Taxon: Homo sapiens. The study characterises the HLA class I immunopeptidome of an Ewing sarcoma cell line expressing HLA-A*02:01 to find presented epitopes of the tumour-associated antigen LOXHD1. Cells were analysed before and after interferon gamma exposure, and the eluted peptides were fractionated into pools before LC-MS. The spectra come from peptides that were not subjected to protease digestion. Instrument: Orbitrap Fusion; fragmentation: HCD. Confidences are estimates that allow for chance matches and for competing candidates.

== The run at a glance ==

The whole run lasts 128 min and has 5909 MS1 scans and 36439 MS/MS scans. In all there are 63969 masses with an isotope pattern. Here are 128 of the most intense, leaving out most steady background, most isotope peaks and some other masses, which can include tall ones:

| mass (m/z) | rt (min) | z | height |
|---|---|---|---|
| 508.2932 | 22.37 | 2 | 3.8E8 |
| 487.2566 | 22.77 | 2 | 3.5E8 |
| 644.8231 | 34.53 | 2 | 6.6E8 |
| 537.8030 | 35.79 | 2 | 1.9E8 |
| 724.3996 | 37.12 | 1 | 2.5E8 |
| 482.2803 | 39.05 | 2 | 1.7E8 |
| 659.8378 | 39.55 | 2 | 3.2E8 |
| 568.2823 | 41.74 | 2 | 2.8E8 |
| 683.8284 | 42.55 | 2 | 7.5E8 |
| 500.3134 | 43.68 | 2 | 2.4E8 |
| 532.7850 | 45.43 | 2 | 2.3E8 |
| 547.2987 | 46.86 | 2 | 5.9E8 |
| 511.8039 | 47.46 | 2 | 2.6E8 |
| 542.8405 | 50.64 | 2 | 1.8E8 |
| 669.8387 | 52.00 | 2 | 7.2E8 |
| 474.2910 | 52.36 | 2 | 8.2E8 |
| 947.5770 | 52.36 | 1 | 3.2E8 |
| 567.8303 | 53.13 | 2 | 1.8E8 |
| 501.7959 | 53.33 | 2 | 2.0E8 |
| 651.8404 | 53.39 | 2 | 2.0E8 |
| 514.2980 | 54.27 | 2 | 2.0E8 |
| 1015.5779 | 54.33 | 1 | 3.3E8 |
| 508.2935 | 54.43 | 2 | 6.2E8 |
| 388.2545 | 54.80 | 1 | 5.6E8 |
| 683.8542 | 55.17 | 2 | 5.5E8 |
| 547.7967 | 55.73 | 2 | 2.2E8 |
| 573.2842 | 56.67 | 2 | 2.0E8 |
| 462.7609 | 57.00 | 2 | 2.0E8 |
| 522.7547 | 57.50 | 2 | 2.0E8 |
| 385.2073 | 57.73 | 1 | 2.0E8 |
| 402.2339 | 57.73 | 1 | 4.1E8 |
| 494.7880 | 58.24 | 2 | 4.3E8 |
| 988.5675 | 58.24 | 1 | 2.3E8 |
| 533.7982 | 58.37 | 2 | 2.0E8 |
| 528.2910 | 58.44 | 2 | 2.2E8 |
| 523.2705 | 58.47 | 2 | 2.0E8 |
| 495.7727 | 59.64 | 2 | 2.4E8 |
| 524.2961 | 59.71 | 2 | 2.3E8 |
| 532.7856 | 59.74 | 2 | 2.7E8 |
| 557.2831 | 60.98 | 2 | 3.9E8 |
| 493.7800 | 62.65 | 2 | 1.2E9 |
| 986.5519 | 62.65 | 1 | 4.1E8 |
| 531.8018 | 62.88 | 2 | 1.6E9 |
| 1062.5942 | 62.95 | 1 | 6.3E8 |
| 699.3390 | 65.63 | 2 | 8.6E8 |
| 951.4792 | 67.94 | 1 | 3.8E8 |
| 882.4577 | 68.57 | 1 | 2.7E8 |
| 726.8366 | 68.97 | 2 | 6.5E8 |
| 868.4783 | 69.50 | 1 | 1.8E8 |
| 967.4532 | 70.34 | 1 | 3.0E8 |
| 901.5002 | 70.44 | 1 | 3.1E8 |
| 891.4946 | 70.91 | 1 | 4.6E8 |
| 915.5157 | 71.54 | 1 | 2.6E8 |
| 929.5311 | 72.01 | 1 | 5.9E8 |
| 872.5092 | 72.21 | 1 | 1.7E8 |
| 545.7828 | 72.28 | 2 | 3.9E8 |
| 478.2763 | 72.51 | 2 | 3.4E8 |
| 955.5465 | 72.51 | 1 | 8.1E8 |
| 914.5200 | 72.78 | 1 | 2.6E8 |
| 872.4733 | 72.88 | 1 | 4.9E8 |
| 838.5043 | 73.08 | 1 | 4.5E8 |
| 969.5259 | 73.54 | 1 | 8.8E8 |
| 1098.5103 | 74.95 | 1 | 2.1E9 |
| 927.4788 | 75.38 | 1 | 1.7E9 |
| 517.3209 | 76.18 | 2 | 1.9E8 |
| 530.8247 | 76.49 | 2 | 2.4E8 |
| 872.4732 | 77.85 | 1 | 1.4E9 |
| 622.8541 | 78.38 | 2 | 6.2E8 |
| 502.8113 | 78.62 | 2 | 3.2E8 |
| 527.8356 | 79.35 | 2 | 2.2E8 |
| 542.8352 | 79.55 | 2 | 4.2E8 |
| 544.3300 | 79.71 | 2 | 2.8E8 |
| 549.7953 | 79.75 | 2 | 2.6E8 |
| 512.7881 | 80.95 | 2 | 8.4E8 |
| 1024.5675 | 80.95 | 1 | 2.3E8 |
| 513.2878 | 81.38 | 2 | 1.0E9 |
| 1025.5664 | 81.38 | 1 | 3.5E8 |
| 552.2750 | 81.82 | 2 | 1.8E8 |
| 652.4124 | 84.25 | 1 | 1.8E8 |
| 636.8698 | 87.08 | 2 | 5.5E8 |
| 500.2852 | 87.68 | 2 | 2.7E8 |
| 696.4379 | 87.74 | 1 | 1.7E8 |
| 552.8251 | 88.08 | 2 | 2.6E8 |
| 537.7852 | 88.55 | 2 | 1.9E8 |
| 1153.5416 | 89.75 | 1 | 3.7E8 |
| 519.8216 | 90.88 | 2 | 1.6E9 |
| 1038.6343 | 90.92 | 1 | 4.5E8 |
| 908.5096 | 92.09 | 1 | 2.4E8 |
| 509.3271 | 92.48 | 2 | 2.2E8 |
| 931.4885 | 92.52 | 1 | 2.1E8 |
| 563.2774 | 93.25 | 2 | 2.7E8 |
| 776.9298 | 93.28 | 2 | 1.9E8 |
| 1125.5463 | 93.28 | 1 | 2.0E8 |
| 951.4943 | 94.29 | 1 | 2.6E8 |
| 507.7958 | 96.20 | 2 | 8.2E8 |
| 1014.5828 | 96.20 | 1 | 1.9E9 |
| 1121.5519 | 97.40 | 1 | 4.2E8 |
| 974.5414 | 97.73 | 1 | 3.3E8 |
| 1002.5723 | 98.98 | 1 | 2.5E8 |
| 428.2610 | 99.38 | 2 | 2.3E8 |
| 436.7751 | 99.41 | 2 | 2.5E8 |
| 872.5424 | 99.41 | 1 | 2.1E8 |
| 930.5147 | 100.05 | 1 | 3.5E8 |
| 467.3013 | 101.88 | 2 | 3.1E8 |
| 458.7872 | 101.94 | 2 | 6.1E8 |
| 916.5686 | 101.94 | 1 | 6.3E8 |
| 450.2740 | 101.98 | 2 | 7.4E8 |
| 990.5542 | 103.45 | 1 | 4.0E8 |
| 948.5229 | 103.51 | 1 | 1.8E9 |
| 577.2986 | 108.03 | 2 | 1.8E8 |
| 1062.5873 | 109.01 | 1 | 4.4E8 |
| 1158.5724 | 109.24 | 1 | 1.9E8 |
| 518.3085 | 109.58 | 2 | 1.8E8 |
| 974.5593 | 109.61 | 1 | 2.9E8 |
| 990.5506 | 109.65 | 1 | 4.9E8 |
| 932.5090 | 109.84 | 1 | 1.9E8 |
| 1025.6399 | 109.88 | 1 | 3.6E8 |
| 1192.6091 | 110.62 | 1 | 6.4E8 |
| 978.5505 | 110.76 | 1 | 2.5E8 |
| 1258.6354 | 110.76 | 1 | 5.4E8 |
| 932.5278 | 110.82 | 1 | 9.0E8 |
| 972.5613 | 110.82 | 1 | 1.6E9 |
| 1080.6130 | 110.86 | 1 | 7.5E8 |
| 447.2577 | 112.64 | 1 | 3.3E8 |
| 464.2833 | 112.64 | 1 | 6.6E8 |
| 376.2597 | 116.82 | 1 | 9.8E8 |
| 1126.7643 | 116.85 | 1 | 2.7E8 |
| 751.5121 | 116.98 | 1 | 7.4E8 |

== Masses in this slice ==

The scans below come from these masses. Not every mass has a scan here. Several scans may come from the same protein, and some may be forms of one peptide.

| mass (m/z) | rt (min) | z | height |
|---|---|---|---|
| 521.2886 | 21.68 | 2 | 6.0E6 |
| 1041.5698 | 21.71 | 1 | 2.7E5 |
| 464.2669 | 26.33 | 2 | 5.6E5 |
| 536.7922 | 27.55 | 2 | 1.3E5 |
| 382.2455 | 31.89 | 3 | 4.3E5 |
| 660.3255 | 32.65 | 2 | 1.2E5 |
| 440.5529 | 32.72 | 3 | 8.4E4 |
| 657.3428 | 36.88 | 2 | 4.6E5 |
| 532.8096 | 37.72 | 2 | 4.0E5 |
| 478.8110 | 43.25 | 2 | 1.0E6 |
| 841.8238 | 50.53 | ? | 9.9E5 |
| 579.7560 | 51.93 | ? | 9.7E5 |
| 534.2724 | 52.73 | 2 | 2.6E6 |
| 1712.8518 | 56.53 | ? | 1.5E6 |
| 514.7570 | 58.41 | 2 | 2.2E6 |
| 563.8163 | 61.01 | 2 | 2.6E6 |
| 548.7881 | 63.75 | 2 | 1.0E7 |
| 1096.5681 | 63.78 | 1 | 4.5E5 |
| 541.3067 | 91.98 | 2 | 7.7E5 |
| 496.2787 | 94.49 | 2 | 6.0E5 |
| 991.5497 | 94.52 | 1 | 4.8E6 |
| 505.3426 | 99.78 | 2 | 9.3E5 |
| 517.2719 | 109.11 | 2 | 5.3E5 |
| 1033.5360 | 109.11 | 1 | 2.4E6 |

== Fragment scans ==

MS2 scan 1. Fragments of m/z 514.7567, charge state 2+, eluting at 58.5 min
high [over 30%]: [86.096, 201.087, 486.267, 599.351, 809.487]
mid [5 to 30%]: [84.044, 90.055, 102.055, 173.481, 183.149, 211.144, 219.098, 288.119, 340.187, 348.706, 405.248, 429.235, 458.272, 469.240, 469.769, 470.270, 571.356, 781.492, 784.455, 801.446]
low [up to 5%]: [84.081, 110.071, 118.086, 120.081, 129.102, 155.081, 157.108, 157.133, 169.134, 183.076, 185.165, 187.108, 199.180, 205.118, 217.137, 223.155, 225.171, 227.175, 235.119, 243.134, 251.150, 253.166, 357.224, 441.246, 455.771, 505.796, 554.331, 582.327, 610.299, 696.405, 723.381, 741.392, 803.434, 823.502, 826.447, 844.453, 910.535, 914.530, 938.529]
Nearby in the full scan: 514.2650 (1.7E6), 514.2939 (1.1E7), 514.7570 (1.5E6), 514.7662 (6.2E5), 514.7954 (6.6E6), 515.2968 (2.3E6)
Interpretation: not identified
Seems to contain ions of: RLSEIPIEA [z=2] - y(1) 90.055, y(2) 219.098, b(3) 357.224, y(4) 429.235, b(4) 486.267, b(5) 599.351, b(6) 696.405, b(7) 809.487, b(8) 938.529

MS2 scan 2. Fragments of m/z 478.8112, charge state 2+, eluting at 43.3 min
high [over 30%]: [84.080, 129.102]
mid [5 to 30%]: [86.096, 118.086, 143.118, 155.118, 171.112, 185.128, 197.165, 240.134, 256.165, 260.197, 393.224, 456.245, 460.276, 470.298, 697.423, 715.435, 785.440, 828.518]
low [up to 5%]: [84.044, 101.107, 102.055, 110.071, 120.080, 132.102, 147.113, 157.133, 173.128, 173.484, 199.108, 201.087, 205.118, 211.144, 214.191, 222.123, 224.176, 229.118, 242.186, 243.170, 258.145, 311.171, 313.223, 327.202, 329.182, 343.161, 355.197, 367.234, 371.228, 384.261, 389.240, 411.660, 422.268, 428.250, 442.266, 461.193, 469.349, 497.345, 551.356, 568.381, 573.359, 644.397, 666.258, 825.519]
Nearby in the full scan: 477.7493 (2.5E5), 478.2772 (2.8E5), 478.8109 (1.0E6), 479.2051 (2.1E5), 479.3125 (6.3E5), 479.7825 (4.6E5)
Interpretation: KIAAIAEKL, 99%
From: POU domain, class 4, transcription factor 1 (POU4F1, Q01851) (or a close relative)
Annotated peaks:
m/z 84.044: Imm-E-H2O
m/z 84.080: Imm-K-NH3
m/z 86.096: Imm-L/I
m/z 101.107: a(1)
m/z 102.055: Imm-E
m/z 132.102: y(1)
m/z 214.191: a(2)
m/z 224.176: b(2)-H2O
m/z 242.186: b(2)
m/z 243.170: y(2)-NH3
m/z 256.165: IAA internal
m/z 260.197: y(2)
m/z 311.171: AEK-H2O internal
m/z 313.223: b(3)
m/z 327.202: AAIA internal
m/z 329.182: AEK internal
m/z 367.234: b(4)-NH3
m/z 371.228: y(3)-H2O
m/z 384.261: b(4)
m/z 389.240: y(3)
m/z 442.266: y(4)-H2O
m/z 460.276: y(4)
m/z 469.349: a(5)
m/z 470.298: prec-NH3²⁺
m/z 497.345: b(5)
m/z 551.356: b(6)-NH3
m/z 568.381: b(6)
m/z 573.359: y(5)
m/z 644.397: y(6)
m/z 697.423: b(7)
m/z 715.435: y(7)
m/z 825.519: b(8)
m/z 828.518: y(8)

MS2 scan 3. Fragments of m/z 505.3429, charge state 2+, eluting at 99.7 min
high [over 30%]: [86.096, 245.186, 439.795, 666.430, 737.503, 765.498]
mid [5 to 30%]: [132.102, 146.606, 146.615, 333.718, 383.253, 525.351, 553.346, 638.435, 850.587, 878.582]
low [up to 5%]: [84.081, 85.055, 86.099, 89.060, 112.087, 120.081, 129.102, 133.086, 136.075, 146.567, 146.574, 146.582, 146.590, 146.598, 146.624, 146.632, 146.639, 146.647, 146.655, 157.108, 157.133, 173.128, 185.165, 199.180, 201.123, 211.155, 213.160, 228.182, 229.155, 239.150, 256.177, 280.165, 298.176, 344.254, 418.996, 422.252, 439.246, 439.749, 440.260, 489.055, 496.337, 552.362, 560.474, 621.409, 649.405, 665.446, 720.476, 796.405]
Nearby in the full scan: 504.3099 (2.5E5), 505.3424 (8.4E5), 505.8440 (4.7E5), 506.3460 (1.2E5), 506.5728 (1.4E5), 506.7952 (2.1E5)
Interpretation: RVPSLLVLL, 99%
From: Peptidyl-glycine alpha-amidating monooxygenase (PAM, P19021)
Annotated peaks:
m/z 86.096: Imm-L/I
m/z 112.087: Imm-R-NH3
m/z 132.102: y(1)
m/z 173.128: SL-CO internal
m/z 185.165: LV-CO internal
m/z 201.123: SL internal
m/z 213.160: LV internal
m/z 228.182: a(2)
m/z 239.150: b(2)-NH3
m/z 245.186: y(2)
m/z 256.177: b(2)
m/z 280.165: PSL-H2O internal
m/z 298.176: PSL internal
m/z 333.718: b(6)²⁺
m/z 344.254: y(3)
m/z 383.253: b(7)²⁺
m/z 422.252: b(4)-H2O
m/z 439.795: b(8)²⁺
m/z 440.260: b(4)
m/z 496.337: prec-H2O²⁺
m/z 525.351: a(5)
m/z 553.346: b(5)
m/z 638.435: a(6)
m/z 649.405: b(6)-NH3
m/z 666.430: b(6)
m/z 737.503: a(7)
m/z 765.498: b(7)
m/z 850.587: a(8)
m/z 878.582: b(8)

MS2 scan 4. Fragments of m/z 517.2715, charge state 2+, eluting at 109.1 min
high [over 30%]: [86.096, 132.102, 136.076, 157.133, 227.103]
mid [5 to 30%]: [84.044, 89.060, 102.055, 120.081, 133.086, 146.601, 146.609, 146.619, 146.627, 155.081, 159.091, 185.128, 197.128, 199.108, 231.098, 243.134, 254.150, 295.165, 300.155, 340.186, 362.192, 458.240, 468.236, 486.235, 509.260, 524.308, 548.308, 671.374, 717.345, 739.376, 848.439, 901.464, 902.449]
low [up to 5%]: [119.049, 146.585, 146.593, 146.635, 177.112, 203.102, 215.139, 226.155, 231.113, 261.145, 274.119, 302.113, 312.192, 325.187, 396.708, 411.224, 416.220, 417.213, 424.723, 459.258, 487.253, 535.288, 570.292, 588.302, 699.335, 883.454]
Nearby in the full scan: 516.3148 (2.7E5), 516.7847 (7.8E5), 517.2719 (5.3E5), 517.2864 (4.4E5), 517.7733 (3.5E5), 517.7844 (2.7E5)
Interpretation: ALDWPGVYL, 99%
From: Peptidyl-glycine alpha-amidating monooxygenase (PAM, P19021)
Annotated peaks:
m/z 86.096: Imm-L/I
m/z 132.102: y(1)
m/z 136.076: Imm-Y
m/z 155.081: PG internal
m/z 157.133: a(2)
m/z 159.091: Imm-W
m/z 185.128: b(2)
m/z 254.150: PGV internal
m/z 274.119: DW-CO internal
m/z 295.165: y(2)
m/z 300.155: b(3)
m/z 302.113: DW internal
m/z 417.213: PGVY internal
m/z 458.240: a(4)
m/z 486.235: b(4)
m/z 548.308: y(5)
m/z 739.376: b(7)
Probably mixed in: ALPEIFTEL [z=2] - y(2) 261.145, y(3) 362.192, b(4) 411.224, y(4) 509.260, b(5) 524.308, b(6) 671.374, y(7) 848.439, b(8) 901.464

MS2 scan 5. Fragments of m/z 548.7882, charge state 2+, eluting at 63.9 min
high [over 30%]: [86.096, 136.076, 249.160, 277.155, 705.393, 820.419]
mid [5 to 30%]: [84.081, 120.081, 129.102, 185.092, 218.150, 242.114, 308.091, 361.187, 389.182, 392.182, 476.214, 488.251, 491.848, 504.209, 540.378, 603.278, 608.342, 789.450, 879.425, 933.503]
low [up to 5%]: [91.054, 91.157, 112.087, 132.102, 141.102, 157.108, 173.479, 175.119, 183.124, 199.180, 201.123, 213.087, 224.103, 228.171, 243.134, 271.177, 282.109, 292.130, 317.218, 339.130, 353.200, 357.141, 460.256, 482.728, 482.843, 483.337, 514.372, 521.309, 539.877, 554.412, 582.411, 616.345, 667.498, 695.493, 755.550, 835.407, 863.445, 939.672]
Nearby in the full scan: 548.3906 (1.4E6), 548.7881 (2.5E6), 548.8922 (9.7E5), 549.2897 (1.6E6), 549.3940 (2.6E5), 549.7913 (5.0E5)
Interpretation: YIDPSGFVKA, 99%
From: Ubiquitin carboxyl-terminal hydrolase 48 (USP48, Q86UV5)
Annotated peaks:
m/z 84.081: Imm-K-NH3
m/z 86.096: Imm-L/I
m/z 120.081: Imm-F
m/z 136.076: Imm-Y
m/z 185.092: PS internal
m/z 201.123: y(2)-NH3
m/z 213.087: DP internal
m/z 218.150: y(2)
m/z 224.103: PSG-H2O internal
m/z 228.171: VK internal
m/z 242.114: PSG internal
m/z 249.160: a(2)
m/z 277.155: b(2)
m/z 292.130: SGF internal
m/z 317.218: y(3)
m/z 353.200: y(7)²⁺
m/z 357.141: DPSG internal
m/z 389.182: PSGF internal
m/z 392.182: b(3)
m/z 488.251: PSGFV internal
m/z 521.309: y(5)
m/z 608.342: y(6)
m/z 616.345: PSGFVK internal
m/z 705.393: y(7)
m/z 820.419: y(8)
m/z 879.425: b(8)
m/z 933.503: y(9)
Probably mixed in: RALKLIIRL [z=2] - y(1) 132.102, y(4) 514.372, b(5) 582.411, b(6) 695.493, y(6) 755.550, y(8) 939.672

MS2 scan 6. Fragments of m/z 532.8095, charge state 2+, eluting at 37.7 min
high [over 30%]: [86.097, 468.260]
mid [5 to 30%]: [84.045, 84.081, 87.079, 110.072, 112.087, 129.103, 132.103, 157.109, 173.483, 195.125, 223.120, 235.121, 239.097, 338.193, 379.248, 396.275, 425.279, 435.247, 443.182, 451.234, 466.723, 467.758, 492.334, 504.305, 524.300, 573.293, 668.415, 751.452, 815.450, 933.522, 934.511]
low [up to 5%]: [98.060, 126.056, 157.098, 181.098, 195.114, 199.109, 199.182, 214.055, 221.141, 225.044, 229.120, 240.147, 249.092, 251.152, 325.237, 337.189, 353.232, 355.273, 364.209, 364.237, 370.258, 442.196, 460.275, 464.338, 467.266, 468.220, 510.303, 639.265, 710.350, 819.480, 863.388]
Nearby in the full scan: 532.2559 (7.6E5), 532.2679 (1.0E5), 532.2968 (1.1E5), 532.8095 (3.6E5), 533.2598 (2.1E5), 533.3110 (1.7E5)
Interpretation: KLIHPTENI, 99%
From: Abasic site processing protein HMCES (HMCES, Q96FZ2)
Annotated peaks:
m/z 84.045: Imm-E-H2O
m/z 84.081: Imm-K-NH3
m/z 86.097: Imm-L/I
m/z 110.072: Imm-H
m/z 132.103: y(1)
m/z 229.120: y(2)-NH3
m/z 355.273: b(3)
m/z 364.237: LIH internal
m/z 442.196: PTEN internal
m/z 464.338: a(4)
m/z 467.266: b(8)²⁺
m/z 492.334: b(4)
m/z 524.300: prec-NH3²⁺
m/z 573.293: y(5)
m/z 710.350: y(6)
m/z 819.480: b(7)
m/z 933.522: b(8)

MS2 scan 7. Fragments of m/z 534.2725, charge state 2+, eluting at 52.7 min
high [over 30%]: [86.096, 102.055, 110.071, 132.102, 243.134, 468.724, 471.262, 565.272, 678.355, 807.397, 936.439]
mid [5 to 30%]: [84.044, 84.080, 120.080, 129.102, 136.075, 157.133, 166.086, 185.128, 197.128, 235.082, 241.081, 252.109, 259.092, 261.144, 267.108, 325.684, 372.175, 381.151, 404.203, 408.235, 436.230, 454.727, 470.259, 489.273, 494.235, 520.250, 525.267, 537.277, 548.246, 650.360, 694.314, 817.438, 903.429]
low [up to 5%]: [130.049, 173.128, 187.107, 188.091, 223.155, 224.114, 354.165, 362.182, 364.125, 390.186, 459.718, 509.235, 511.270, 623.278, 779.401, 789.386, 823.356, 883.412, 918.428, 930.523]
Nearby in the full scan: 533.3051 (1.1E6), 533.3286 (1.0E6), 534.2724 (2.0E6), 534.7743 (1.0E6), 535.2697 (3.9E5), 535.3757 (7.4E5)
Interpretation: ALNHEIEEL, 99%
From: Structural maintenance of chromosomes protein 2 (SMC2, O95347)
Annotated peaks:
m/z 84.044: Imm-E-H2O
m/z 86.096: Imm-L/I
m/z 102.055: Imm-E
m/z 110.071: Imm-H
m/z 132.102: y(1)
m/z 157.133: a(2)
m/z 185.128: b(2)
m/z 224.114: NH-CO internal
m/z 241.081: EE-H2O internal
m/z 243.134: y(2)-H2O
m/z 252.109: NH internal
m/z 259.092: EE internal
m/z 261.144: y(2)
m/z 267.108: HE internal
m/z 372.175: y(3)-H2O
m/z 381.151: NHE internal
m/z 390.186: y(3)
m/z 404.203: b(7)²⁺
m/z 408.235: a(4)
m/z 436.230: b(4)
m/z 459.718: b(8)-H2O²⁺
m/z 468.724: b(8)²⁺
m/z 494.235: LNHE internal
m/z 509.235: HEIE internal
m/z 525.267: prec-H2O²⁺
m/z 537.277: a(5)
m/z 548.246: b(5)-NH3
m/z 565.272: b(5)
m/z 650.360: a(6)
m/z 678.355: b(6)
m/z 779.401: a(7)
m/z 789.386: b(7)-H2O
m/z 807.397: b(7)
m/z 883.412: y(7)
m/z 918.428: b(8)-H2O
m/z 936.439: b(8)

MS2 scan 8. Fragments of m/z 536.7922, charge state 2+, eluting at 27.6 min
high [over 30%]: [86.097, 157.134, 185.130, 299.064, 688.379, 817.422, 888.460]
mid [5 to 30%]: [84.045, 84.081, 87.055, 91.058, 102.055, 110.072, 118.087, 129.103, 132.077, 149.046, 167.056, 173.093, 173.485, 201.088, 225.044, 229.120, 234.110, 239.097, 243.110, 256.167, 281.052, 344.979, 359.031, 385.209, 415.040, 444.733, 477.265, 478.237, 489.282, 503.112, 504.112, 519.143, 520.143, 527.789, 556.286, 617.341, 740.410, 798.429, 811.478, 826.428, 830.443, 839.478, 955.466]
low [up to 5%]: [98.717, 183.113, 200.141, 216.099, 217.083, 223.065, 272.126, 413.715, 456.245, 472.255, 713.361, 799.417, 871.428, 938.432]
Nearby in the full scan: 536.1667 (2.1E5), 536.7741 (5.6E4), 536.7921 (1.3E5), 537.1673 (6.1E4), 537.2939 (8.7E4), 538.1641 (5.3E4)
Interpretation: ALAEAQRVNT, 99%
From: Structural maintenance of chromosomes protein 2 (SMC2, O95347)
Annotated peaks:
m/z 84.045: Imm-E-H2O
m/z 86.097: Imm-L/I
m/z 87.055: Imm-N
m/z 102.055: y(1)-H2O
m/z 157.134: a(2)
m/z 173.093: AE-CO internal
m/z 185.130: b(2)
m/z 201.088: AE internal
m/z 216.099: y(2)-H2O
m/z 217.083: y(2)-NH3
m/z 234.110: y(2)
m/z 256.167: b(3)
m/z 272.126: AEA internal
m/z 385.209: b(4)
m/z 444.733: y(8)²⁺
m/z 456.245: b(5)
m/z 472.255: y(4)-NH3
m/z 477.265: b(9)²⁺
m/z 489.282: y(4)
m/z 527.789: prec-H2O²⁺
m/z 617.341: y(5)
m/z 688.379: y(6)
m/z 740.410: b(7)
m/z 799.417: y(7)-H2O
m/z 811.478: a(8)
m/z 817.422: y(7)
m/z 839.478: b(8)
m/z 871.428: y(8)-NH3
m/z 888.460: y(8)

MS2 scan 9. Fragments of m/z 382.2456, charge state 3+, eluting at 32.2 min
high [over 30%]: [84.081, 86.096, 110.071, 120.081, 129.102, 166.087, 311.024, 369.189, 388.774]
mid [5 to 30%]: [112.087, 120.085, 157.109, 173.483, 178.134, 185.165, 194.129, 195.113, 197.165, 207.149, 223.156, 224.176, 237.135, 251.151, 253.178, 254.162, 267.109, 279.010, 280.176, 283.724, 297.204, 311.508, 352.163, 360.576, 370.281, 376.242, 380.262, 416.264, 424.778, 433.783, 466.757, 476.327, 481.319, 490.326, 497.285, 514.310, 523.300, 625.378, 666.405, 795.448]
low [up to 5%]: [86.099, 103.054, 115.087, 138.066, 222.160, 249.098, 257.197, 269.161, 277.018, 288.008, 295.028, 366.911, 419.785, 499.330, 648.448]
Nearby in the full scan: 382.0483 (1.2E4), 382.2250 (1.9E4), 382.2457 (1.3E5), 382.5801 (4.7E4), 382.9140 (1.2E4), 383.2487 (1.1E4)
Interpretation: RPDKKKILF, 99%
From: Transcription initiation factor IIE subunit beta (GTF2E2, P29084)
Annotated peaks:
m/z 84.081: Imm-K-NH3
m/z 86.096: Imm-L/I
m/z 112.087: Imm-R-NH3
m/z 120.081: Imm-F
m/z 166.087: y(1)
m/z 237.135: b(2)-NH3
m/z 254.162: b(2)
m/z 257.197: KK internal
m/z 352.163: b(3)-NH3
m/z 369.189: b(3)
m/z 370.281: KKI internal
m/z 376.242: prec-H2O³⁺
m/z 380.262: y(6)-NH3²⁺
m/z 388.774: y(6)²⁺
m/z 424.778: b(7)-H2O²⁺
m/z 433.783: b(7)²⁺
m/z 481.319: b(8)-H2O²⁺
m/z 490.326: b(8)²⁺
m/z 497.285: b(4)
m/z 625.378: b(5)
m/z 648.448: y(5)

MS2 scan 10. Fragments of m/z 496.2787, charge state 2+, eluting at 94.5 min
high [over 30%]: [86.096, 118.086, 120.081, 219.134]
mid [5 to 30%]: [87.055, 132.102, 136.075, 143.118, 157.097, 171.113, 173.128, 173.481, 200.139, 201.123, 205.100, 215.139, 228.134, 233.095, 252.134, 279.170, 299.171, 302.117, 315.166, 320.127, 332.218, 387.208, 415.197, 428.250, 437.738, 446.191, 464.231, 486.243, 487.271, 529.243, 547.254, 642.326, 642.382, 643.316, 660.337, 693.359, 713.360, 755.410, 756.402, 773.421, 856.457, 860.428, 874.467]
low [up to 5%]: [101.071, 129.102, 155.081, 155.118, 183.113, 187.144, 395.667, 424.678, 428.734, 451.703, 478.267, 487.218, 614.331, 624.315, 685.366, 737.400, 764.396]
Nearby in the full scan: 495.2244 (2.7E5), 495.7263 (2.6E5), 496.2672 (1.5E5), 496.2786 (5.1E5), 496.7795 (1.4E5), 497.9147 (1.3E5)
Interpretation: TMSLNIITV, 99%
From: Segment polarity protein dishevelled homolog DVL-3 (DVL3, Q92997) (or a close relative)
Annotated peaks:
m/z 86.096: Imm-L/I
m/z 87.055: Imm-N
m/z 118.086: y(1)
m/z 187.144: IT-CO internal
m/z 200.139: LN-CO internal
m/z 201.123: y(2)-H2O
m/z 205.100: a(2)
m/z 215.139: IT internal
m/z 219.134: y(2)
m/z 228.134: LN internal
m/z 233.095: b(2)
m/z 302.117: b(3)-H2O
m/z 315.166: SLN internal
m/z 320.127: b(3)
m/z 332.218: y(3)
m/z 415.197: b(4)-H2O
m/z 428.250: SLNI internal
m/z 487.271: prec-H2O²⁺
m/z 529.243: b(5)-H2O
m/z 547.254: b(5)
m/z 642.326: b(6)-H2O
m/z 643.316: b(6)-NH3
m/z 660.337: b(6)
m/z 755.410: b(7)-H2O
m/z 756.402: b(7)-NH3
m/z 773.421: b(7)
m/z 856.457: b(8)-H2O
m/z 874.467: b(8)

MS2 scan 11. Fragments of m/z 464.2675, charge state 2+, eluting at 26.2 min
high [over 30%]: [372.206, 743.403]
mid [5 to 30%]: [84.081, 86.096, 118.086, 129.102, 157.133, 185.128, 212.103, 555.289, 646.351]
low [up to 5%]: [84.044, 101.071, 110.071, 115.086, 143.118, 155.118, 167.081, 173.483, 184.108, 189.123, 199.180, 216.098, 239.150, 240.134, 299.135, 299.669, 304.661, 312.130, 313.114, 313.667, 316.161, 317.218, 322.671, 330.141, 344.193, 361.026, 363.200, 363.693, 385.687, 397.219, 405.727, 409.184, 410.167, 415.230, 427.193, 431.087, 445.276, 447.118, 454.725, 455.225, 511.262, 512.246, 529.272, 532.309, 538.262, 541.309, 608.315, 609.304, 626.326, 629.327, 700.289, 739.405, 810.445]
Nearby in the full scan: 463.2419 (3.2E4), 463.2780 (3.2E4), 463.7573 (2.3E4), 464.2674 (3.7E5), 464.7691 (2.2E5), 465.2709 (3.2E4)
Interpretation: ALPNSQKAV, 99%
From: Transcription initiation factor IIE subunit beta (GTF2E2, P29084)
Annotated peaks:
m/z 84.044: Imm-Q-NH3
m/z 84.081: Imm-K-NH3
m/z 86.096: Imm-L/I
m/z 101.071: Imm-Q
m/z 118.086: y(1)
m/z 157.133: a(2)
m/z 184.108: PN-CO internal
m/z 185.128: b(2)
m/z 189.123: y(2)
m/z 212.103: PN internal
m/z 216.098: SQ internal
m/z 299.135: PNS internal
m/z 312.130: NSQ-H2O internal
m/z 317.218: y(3)
m/z 330.141: NSQ internal
m/z 344.193: SQK internal
m/z 363.200: y(7)-H2O²⁺
m/z 363.693: y(7)-NH3²⁺
m/z 372.206: y(7)²⁺
m/z 405.727: b(8)²⁺
m/z 415.230: SQKA internal
m/z 427.193: PNSQ internal
m/z 445.276: y(4)
m/z 532.309: y(5)
m/z 555.289: PNSQK internal
m/z 626.326: PNSQKA internal
m/z 629.327: y(6)-NH3
m/z 646.351: y(6)
m/z 739.405: b(7)
m/z 743.403: y(7)
m/z 810.445: b(8)

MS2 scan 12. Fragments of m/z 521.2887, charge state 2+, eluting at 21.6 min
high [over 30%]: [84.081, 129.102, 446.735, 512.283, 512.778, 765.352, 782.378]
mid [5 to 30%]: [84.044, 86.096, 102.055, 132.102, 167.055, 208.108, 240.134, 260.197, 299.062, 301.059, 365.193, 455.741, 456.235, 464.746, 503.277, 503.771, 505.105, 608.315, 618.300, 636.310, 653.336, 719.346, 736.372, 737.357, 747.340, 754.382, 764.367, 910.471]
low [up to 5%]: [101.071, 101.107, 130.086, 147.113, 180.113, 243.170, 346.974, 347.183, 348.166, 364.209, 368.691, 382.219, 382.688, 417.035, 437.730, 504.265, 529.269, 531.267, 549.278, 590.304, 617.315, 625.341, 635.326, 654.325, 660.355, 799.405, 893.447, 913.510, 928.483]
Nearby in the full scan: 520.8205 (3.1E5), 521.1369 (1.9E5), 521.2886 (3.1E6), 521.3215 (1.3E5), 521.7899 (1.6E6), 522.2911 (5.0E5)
Interpretation: QPRPSSEKI, 99%
From: POU domain, class 4, transcription factor 1 (POU4F1, Q01851) (or a close relative)
Annotated peaks:
m/z 84.044: Imm-E-H2O
m/z 84.081: Imm-K-NH3
m/z 86.096: Imm-L/I
m/z 101.071: a(1)
m/z 101.107: Imm-K
m/z 102.055: Imm-E
m/z 132.102: y(1)
m/z 208.108: b(2)-H2O
m/z 243.170: y(2)-NH3
m/z 260.197: y(2)
m/z 364.209: b(3)-H2O
m/z 365.193: b(3)-NH3
m/z 382.219: b(3)
m/z 382.688: b(7)-H2O²⁺
m/z 446.735: b(8)-H2O²⁺
m/z 455.741: b(8)²⁺
m/z 512.283: prec-H2O²⁺
m/z 512.778: prec-NH3²⁺
m/z 549.278: b(5)-NH3
m/z 625.341: a(6)
m/z 635.326: b(6)-H2O
m/z 636.310: b(6)-NH3
m/z 653.336: b(6)
m/z 660.355: y(6)
m/z 754.382: a(7)
m/z 764.367: b(7)-H2O
m/z 765.352: b(7)-NH3
m/z 782.378: b(7)
m/z 893.447: b(8)-NH3
m/z 910.471: b(8)
m/z 913.510: y(8)

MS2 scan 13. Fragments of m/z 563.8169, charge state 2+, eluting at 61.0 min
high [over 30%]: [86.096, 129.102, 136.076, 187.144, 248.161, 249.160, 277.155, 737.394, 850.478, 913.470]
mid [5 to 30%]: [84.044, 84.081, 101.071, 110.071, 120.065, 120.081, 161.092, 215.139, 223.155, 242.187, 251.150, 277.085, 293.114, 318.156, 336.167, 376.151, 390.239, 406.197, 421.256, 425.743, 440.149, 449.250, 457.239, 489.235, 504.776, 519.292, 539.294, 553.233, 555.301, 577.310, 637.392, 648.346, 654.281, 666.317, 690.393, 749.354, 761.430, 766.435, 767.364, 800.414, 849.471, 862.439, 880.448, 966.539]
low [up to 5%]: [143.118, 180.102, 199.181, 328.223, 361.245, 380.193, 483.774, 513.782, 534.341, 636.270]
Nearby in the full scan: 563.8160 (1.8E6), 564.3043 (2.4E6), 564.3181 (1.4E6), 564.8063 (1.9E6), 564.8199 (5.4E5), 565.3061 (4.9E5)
Interpretation: YILPTHIQAA, 99%
From: Carnitine O-palmitoyltransferase 1, liver isoform (CPT1A, P50416)
Annotated peaks:
m/z 84.044: Imm-Q-NH3
m/z 86.096: Imm-L/I
m/z 101.071: Imm-Q
m/z 110.071: Imm-H
m/z 136.076: Imm-Y
m/z 161.092: y(2)
m/z 223.155: HI-CO internal
m/z 249.160: a(2)
m/z 251.150: HI internal
m/z 277.155: b(2)
m/z 318.156: PTH-H2O internal
m/z 336.167: PTH internal
m/z 390.239: b(3)
m/z 425.743: y(8)²⁺
m/z 449.250: LPTH internal
m/z 483.774: b(8)²⁺
m/z 519.292: b(9)²⁺
m/z 539.294: y(5)
m/z 555.301: prec-NH3²⁺
m/z 577.310: PTHIQ internal
m/z 648.346: PTHIQA internal
m/z 737.394: y(7)
m/z 850.478: y(8)
m/z 966.539: b(8)
Probably mixed in: TLM[Oxidation]EYLIKT [z=2] - y(1) 120.065, b(2) 215.139, y(2) 248.161, y(3) 361.245, y(5) 637.392, b(5) 654.281, y(6) 766.435, b(6) 767.364, b(7) 880.448, y(7) 913.470

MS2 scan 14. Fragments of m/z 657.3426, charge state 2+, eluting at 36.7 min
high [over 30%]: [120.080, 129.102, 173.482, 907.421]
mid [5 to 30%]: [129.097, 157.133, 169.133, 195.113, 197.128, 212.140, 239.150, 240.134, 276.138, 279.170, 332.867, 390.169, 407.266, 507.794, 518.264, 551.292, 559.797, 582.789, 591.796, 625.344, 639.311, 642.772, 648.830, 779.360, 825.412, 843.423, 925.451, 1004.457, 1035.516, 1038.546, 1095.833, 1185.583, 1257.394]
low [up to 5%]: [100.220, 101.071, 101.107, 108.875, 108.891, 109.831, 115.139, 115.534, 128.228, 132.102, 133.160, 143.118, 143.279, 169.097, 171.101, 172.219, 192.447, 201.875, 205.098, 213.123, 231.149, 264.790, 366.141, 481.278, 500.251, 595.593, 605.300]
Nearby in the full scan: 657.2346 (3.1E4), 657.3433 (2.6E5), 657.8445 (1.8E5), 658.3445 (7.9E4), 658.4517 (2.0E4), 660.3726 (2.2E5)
Interpretation: KM[Oxidation]LESSSQKFL, 99%
From: ER membrane protein complex subunit 4 (EMC4, Q5J8M3)
Annotated peaks:
m/z 101.071: Imm-Q
m/z 101.107: a(1)
m/z 120.080: Imm-F
m/z 132.102: y(1)
m/z 212.140: b(2)-CH4SO
m/z 276.138: b(2)
m/z 279.170: y(2)
m/z 390.169: M[Oxidation]LE internal
m/z 407.266: y(3)
m/z 500.251: b(4)-H2O
m/z 518.264: b(4)
m/z 582.789: b(10)-H2O²⁺
m/z 591.796: b(10)²⁺
m/z 605.300: b(5)
m/z 625.344: prec-CH4SO²⁺
m/z 648.830: prec-NH3²⁺
m/z 779.360: b(7)
m/z 843.423: b(8)-CH4SO
m/z 907.421: b(8)
m/z 1035.516: b(9)
m/z 1038.546: y(9)
m/z 1185.583: y(10)

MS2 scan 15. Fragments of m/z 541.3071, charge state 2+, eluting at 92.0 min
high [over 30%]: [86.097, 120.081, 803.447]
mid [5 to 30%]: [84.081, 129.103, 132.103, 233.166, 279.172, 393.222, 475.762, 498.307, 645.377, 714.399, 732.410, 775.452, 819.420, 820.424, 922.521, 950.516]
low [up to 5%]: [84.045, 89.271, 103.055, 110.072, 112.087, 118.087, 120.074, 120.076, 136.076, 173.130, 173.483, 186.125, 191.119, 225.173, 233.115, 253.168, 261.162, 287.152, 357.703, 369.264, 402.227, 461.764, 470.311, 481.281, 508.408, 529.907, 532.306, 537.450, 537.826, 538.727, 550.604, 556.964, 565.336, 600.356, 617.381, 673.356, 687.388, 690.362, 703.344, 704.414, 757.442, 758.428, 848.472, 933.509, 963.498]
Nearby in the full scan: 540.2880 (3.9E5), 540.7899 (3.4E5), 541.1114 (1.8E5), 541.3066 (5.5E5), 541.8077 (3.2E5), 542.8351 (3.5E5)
Interpretation: RLVEFSAFL, 99%
From: Transcriptional enhancer factor TEF-1 (TEAD1, P28347)
Annotated peaks:
m/z 84.045: Imm-E-H2O
m/z 86.097: Imm-L/I
m/z 112.087: Imm-R-NH3
m/z 120.081: Imm-F
m/z 132.103: y(1)
m/z 253.168: b(2)-NH3
m/z 261.162: y(2)-H2O
m/z 279.172: y(2)
m/z 357.703: b(6)-H2O²⁺
m/z 369.264: b(3)
m/z 393.222: b(7)-H2O²⁺
m/z 402.227: b(7)²⁺
m/z 470.311: a(4)
m/z 475.762: b(8)²⁺
m/z 481.281: b(4)-NH3
m/z 498.307: b(4)
m/z 532.306: prec-H2O²⁺
m/z 617.381: a(5)
m/z 645.377: b(5)
m/z 704.414: a(6)
m/z 714.399: b(6)-H2O
m/z 732.410: b(6)
m/z 775.452: a(7)
m/z 803.447: b(7)
m/z 922.521: a(8)
m/z 950.516: b(8)

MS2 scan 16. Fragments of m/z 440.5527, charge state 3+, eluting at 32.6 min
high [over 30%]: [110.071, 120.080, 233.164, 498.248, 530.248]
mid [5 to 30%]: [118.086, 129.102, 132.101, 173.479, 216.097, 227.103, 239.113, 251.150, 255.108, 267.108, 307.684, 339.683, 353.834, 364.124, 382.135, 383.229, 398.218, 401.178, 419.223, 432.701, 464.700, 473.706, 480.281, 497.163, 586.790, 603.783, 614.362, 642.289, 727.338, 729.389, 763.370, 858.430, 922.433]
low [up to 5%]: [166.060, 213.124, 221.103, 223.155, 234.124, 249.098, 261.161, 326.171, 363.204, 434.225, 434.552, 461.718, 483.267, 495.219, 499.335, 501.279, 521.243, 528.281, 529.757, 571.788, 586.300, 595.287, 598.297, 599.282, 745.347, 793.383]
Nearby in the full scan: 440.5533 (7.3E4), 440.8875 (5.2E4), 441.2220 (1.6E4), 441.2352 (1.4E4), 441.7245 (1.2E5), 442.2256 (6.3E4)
Interpretation: FLHEDDRM[Oxidation]KL, 99%
From: Nuclear receptor-binding protein 2 (NRBP2, Q9NSY0)
Annotated peaks:
m/z 110.071: Imm-H
m/z 120.080: Imm-F
m/z 132.101: y(1)
m/z 223.155: LH-CO internal
m/z 233.164: a(2)
m/z 239.113: HE-CO internal
m/z 249.098: HE-H2O internal
m/z 251.150: LH internal
m/z 261.161: b(2)
m/z 267.108: HE internal
m/z 307.684: y(5)-CH4SO²⁺
m/z 339.683: y(5)²⁺
m/z 353.834: y(8)³⁺
m/z 364.124: HED-H2O internal
m/z 382.135: HED internal
m/z 398.218: b(3)
m/z 434.552: prec-H2O³⁺
m/z 461.718: y(7)²⁺
m/z 495.219: LHED internal
m/z 497.163: HEDD internal
m/z 498.248: y(8)-CH4SO²⁺
m/z 499.335: y(4)-CH4SO
m/z 521.243: y(8)-H2O²⁺
m/z 530.248: y(8)²⁺
m/z 586.790: y(9)²⁺
m/z 614.362: y(5)-CH4SO
m/z 642.289: b(5)
m/z 729.389: y(6)-CH4SO
m/z 793.383: y(6)
m/z 858.430: y(7)-CH4SO
m/z 922.433: y(7)

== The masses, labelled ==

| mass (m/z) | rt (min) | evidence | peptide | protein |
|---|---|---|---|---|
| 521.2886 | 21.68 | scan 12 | QPRPSSEKI | POU4F1 (or a close relative) |
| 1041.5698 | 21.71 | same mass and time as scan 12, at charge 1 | QPRPSSEKI | POU4F1 (or a close relative) |
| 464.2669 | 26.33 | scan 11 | ALPNSQKAV | GTF2E2 |
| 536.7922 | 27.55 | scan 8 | ALAEAQRVNT | SMC2 |
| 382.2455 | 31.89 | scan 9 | RPDKKKILF | GTF2E2 |
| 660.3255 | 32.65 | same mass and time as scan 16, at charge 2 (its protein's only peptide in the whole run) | FLHEDDRM[Oxidation]KL | NRBP2 (rests on one peptide) |
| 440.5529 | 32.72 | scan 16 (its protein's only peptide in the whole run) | FLHEDDRM[Oxidation]KL | NRBP2 (rests on one peptide) |
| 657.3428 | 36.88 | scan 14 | KM[Oxidation]LESSSQKFL | EMC4 |
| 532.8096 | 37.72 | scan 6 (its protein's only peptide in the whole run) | KLIHPTENI | HMCES (rests on one peptide) |
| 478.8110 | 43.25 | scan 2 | KIAAIAEKL | POU4F1 (or a close relative) |
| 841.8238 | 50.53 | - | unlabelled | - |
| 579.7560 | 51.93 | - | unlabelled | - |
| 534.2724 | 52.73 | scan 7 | ALNHEIEEL | SMC2 |
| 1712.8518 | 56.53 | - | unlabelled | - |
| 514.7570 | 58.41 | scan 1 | unlabelled | - |
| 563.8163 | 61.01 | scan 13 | YILPTHIQAA | CPT1A |
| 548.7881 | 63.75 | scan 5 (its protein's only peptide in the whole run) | YIDPSGFVKA | USP48 (rests on one peptide) |
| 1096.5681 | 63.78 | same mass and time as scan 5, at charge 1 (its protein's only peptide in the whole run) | YIDPSGFVKA | USP48 (rests on one peptide) |
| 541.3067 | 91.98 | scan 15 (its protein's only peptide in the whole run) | RLVEFSAFL | TEAD1 (rests on one peptide) |
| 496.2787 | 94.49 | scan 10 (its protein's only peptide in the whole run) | TMSLNIITV | DVL3 (or a close relative) (rests on one peptide) |
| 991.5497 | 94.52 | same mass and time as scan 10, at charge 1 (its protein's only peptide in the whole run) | TMSLNIITV | DVL3 (or a close relative) (rests on one peptide) |
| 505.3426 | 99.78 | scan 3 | RVPSLLVLL | PAM |
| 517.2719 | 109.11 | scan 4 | ALDWPGVYL | PAM |
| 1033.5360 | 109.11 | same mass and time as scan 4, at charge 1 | ALDWPGVYL | PAM |

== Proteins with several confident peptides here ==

- Scans 2 and 12: 2 peptides of POU domain, class 4, transcription factor 1 (POU4F1, Q01851). These scans cover residues 377-392 of its 419 residues. Each could also come from a close relative.
- Scans 3 and 4: 2 peptides of Peptidyl-glycine alpha-amidating monooxygenase (PAM, P19021). These scans cover residues 4-12 and 501-509 of its 973 residues.
- Scans 7 and 8: 2 peptides of Structural maintenance of chromosomes protein 2 (SMC2, O95347). These scans cover residues 276-284 and 302-311 of its 1197 residues.
- Scans 9 and 11: 2 peptides of Transcription initiation factor IIE subunit beta (GTF2E2, P29084). These scans cover residues 174-182 and 194-202 of its 291 residues.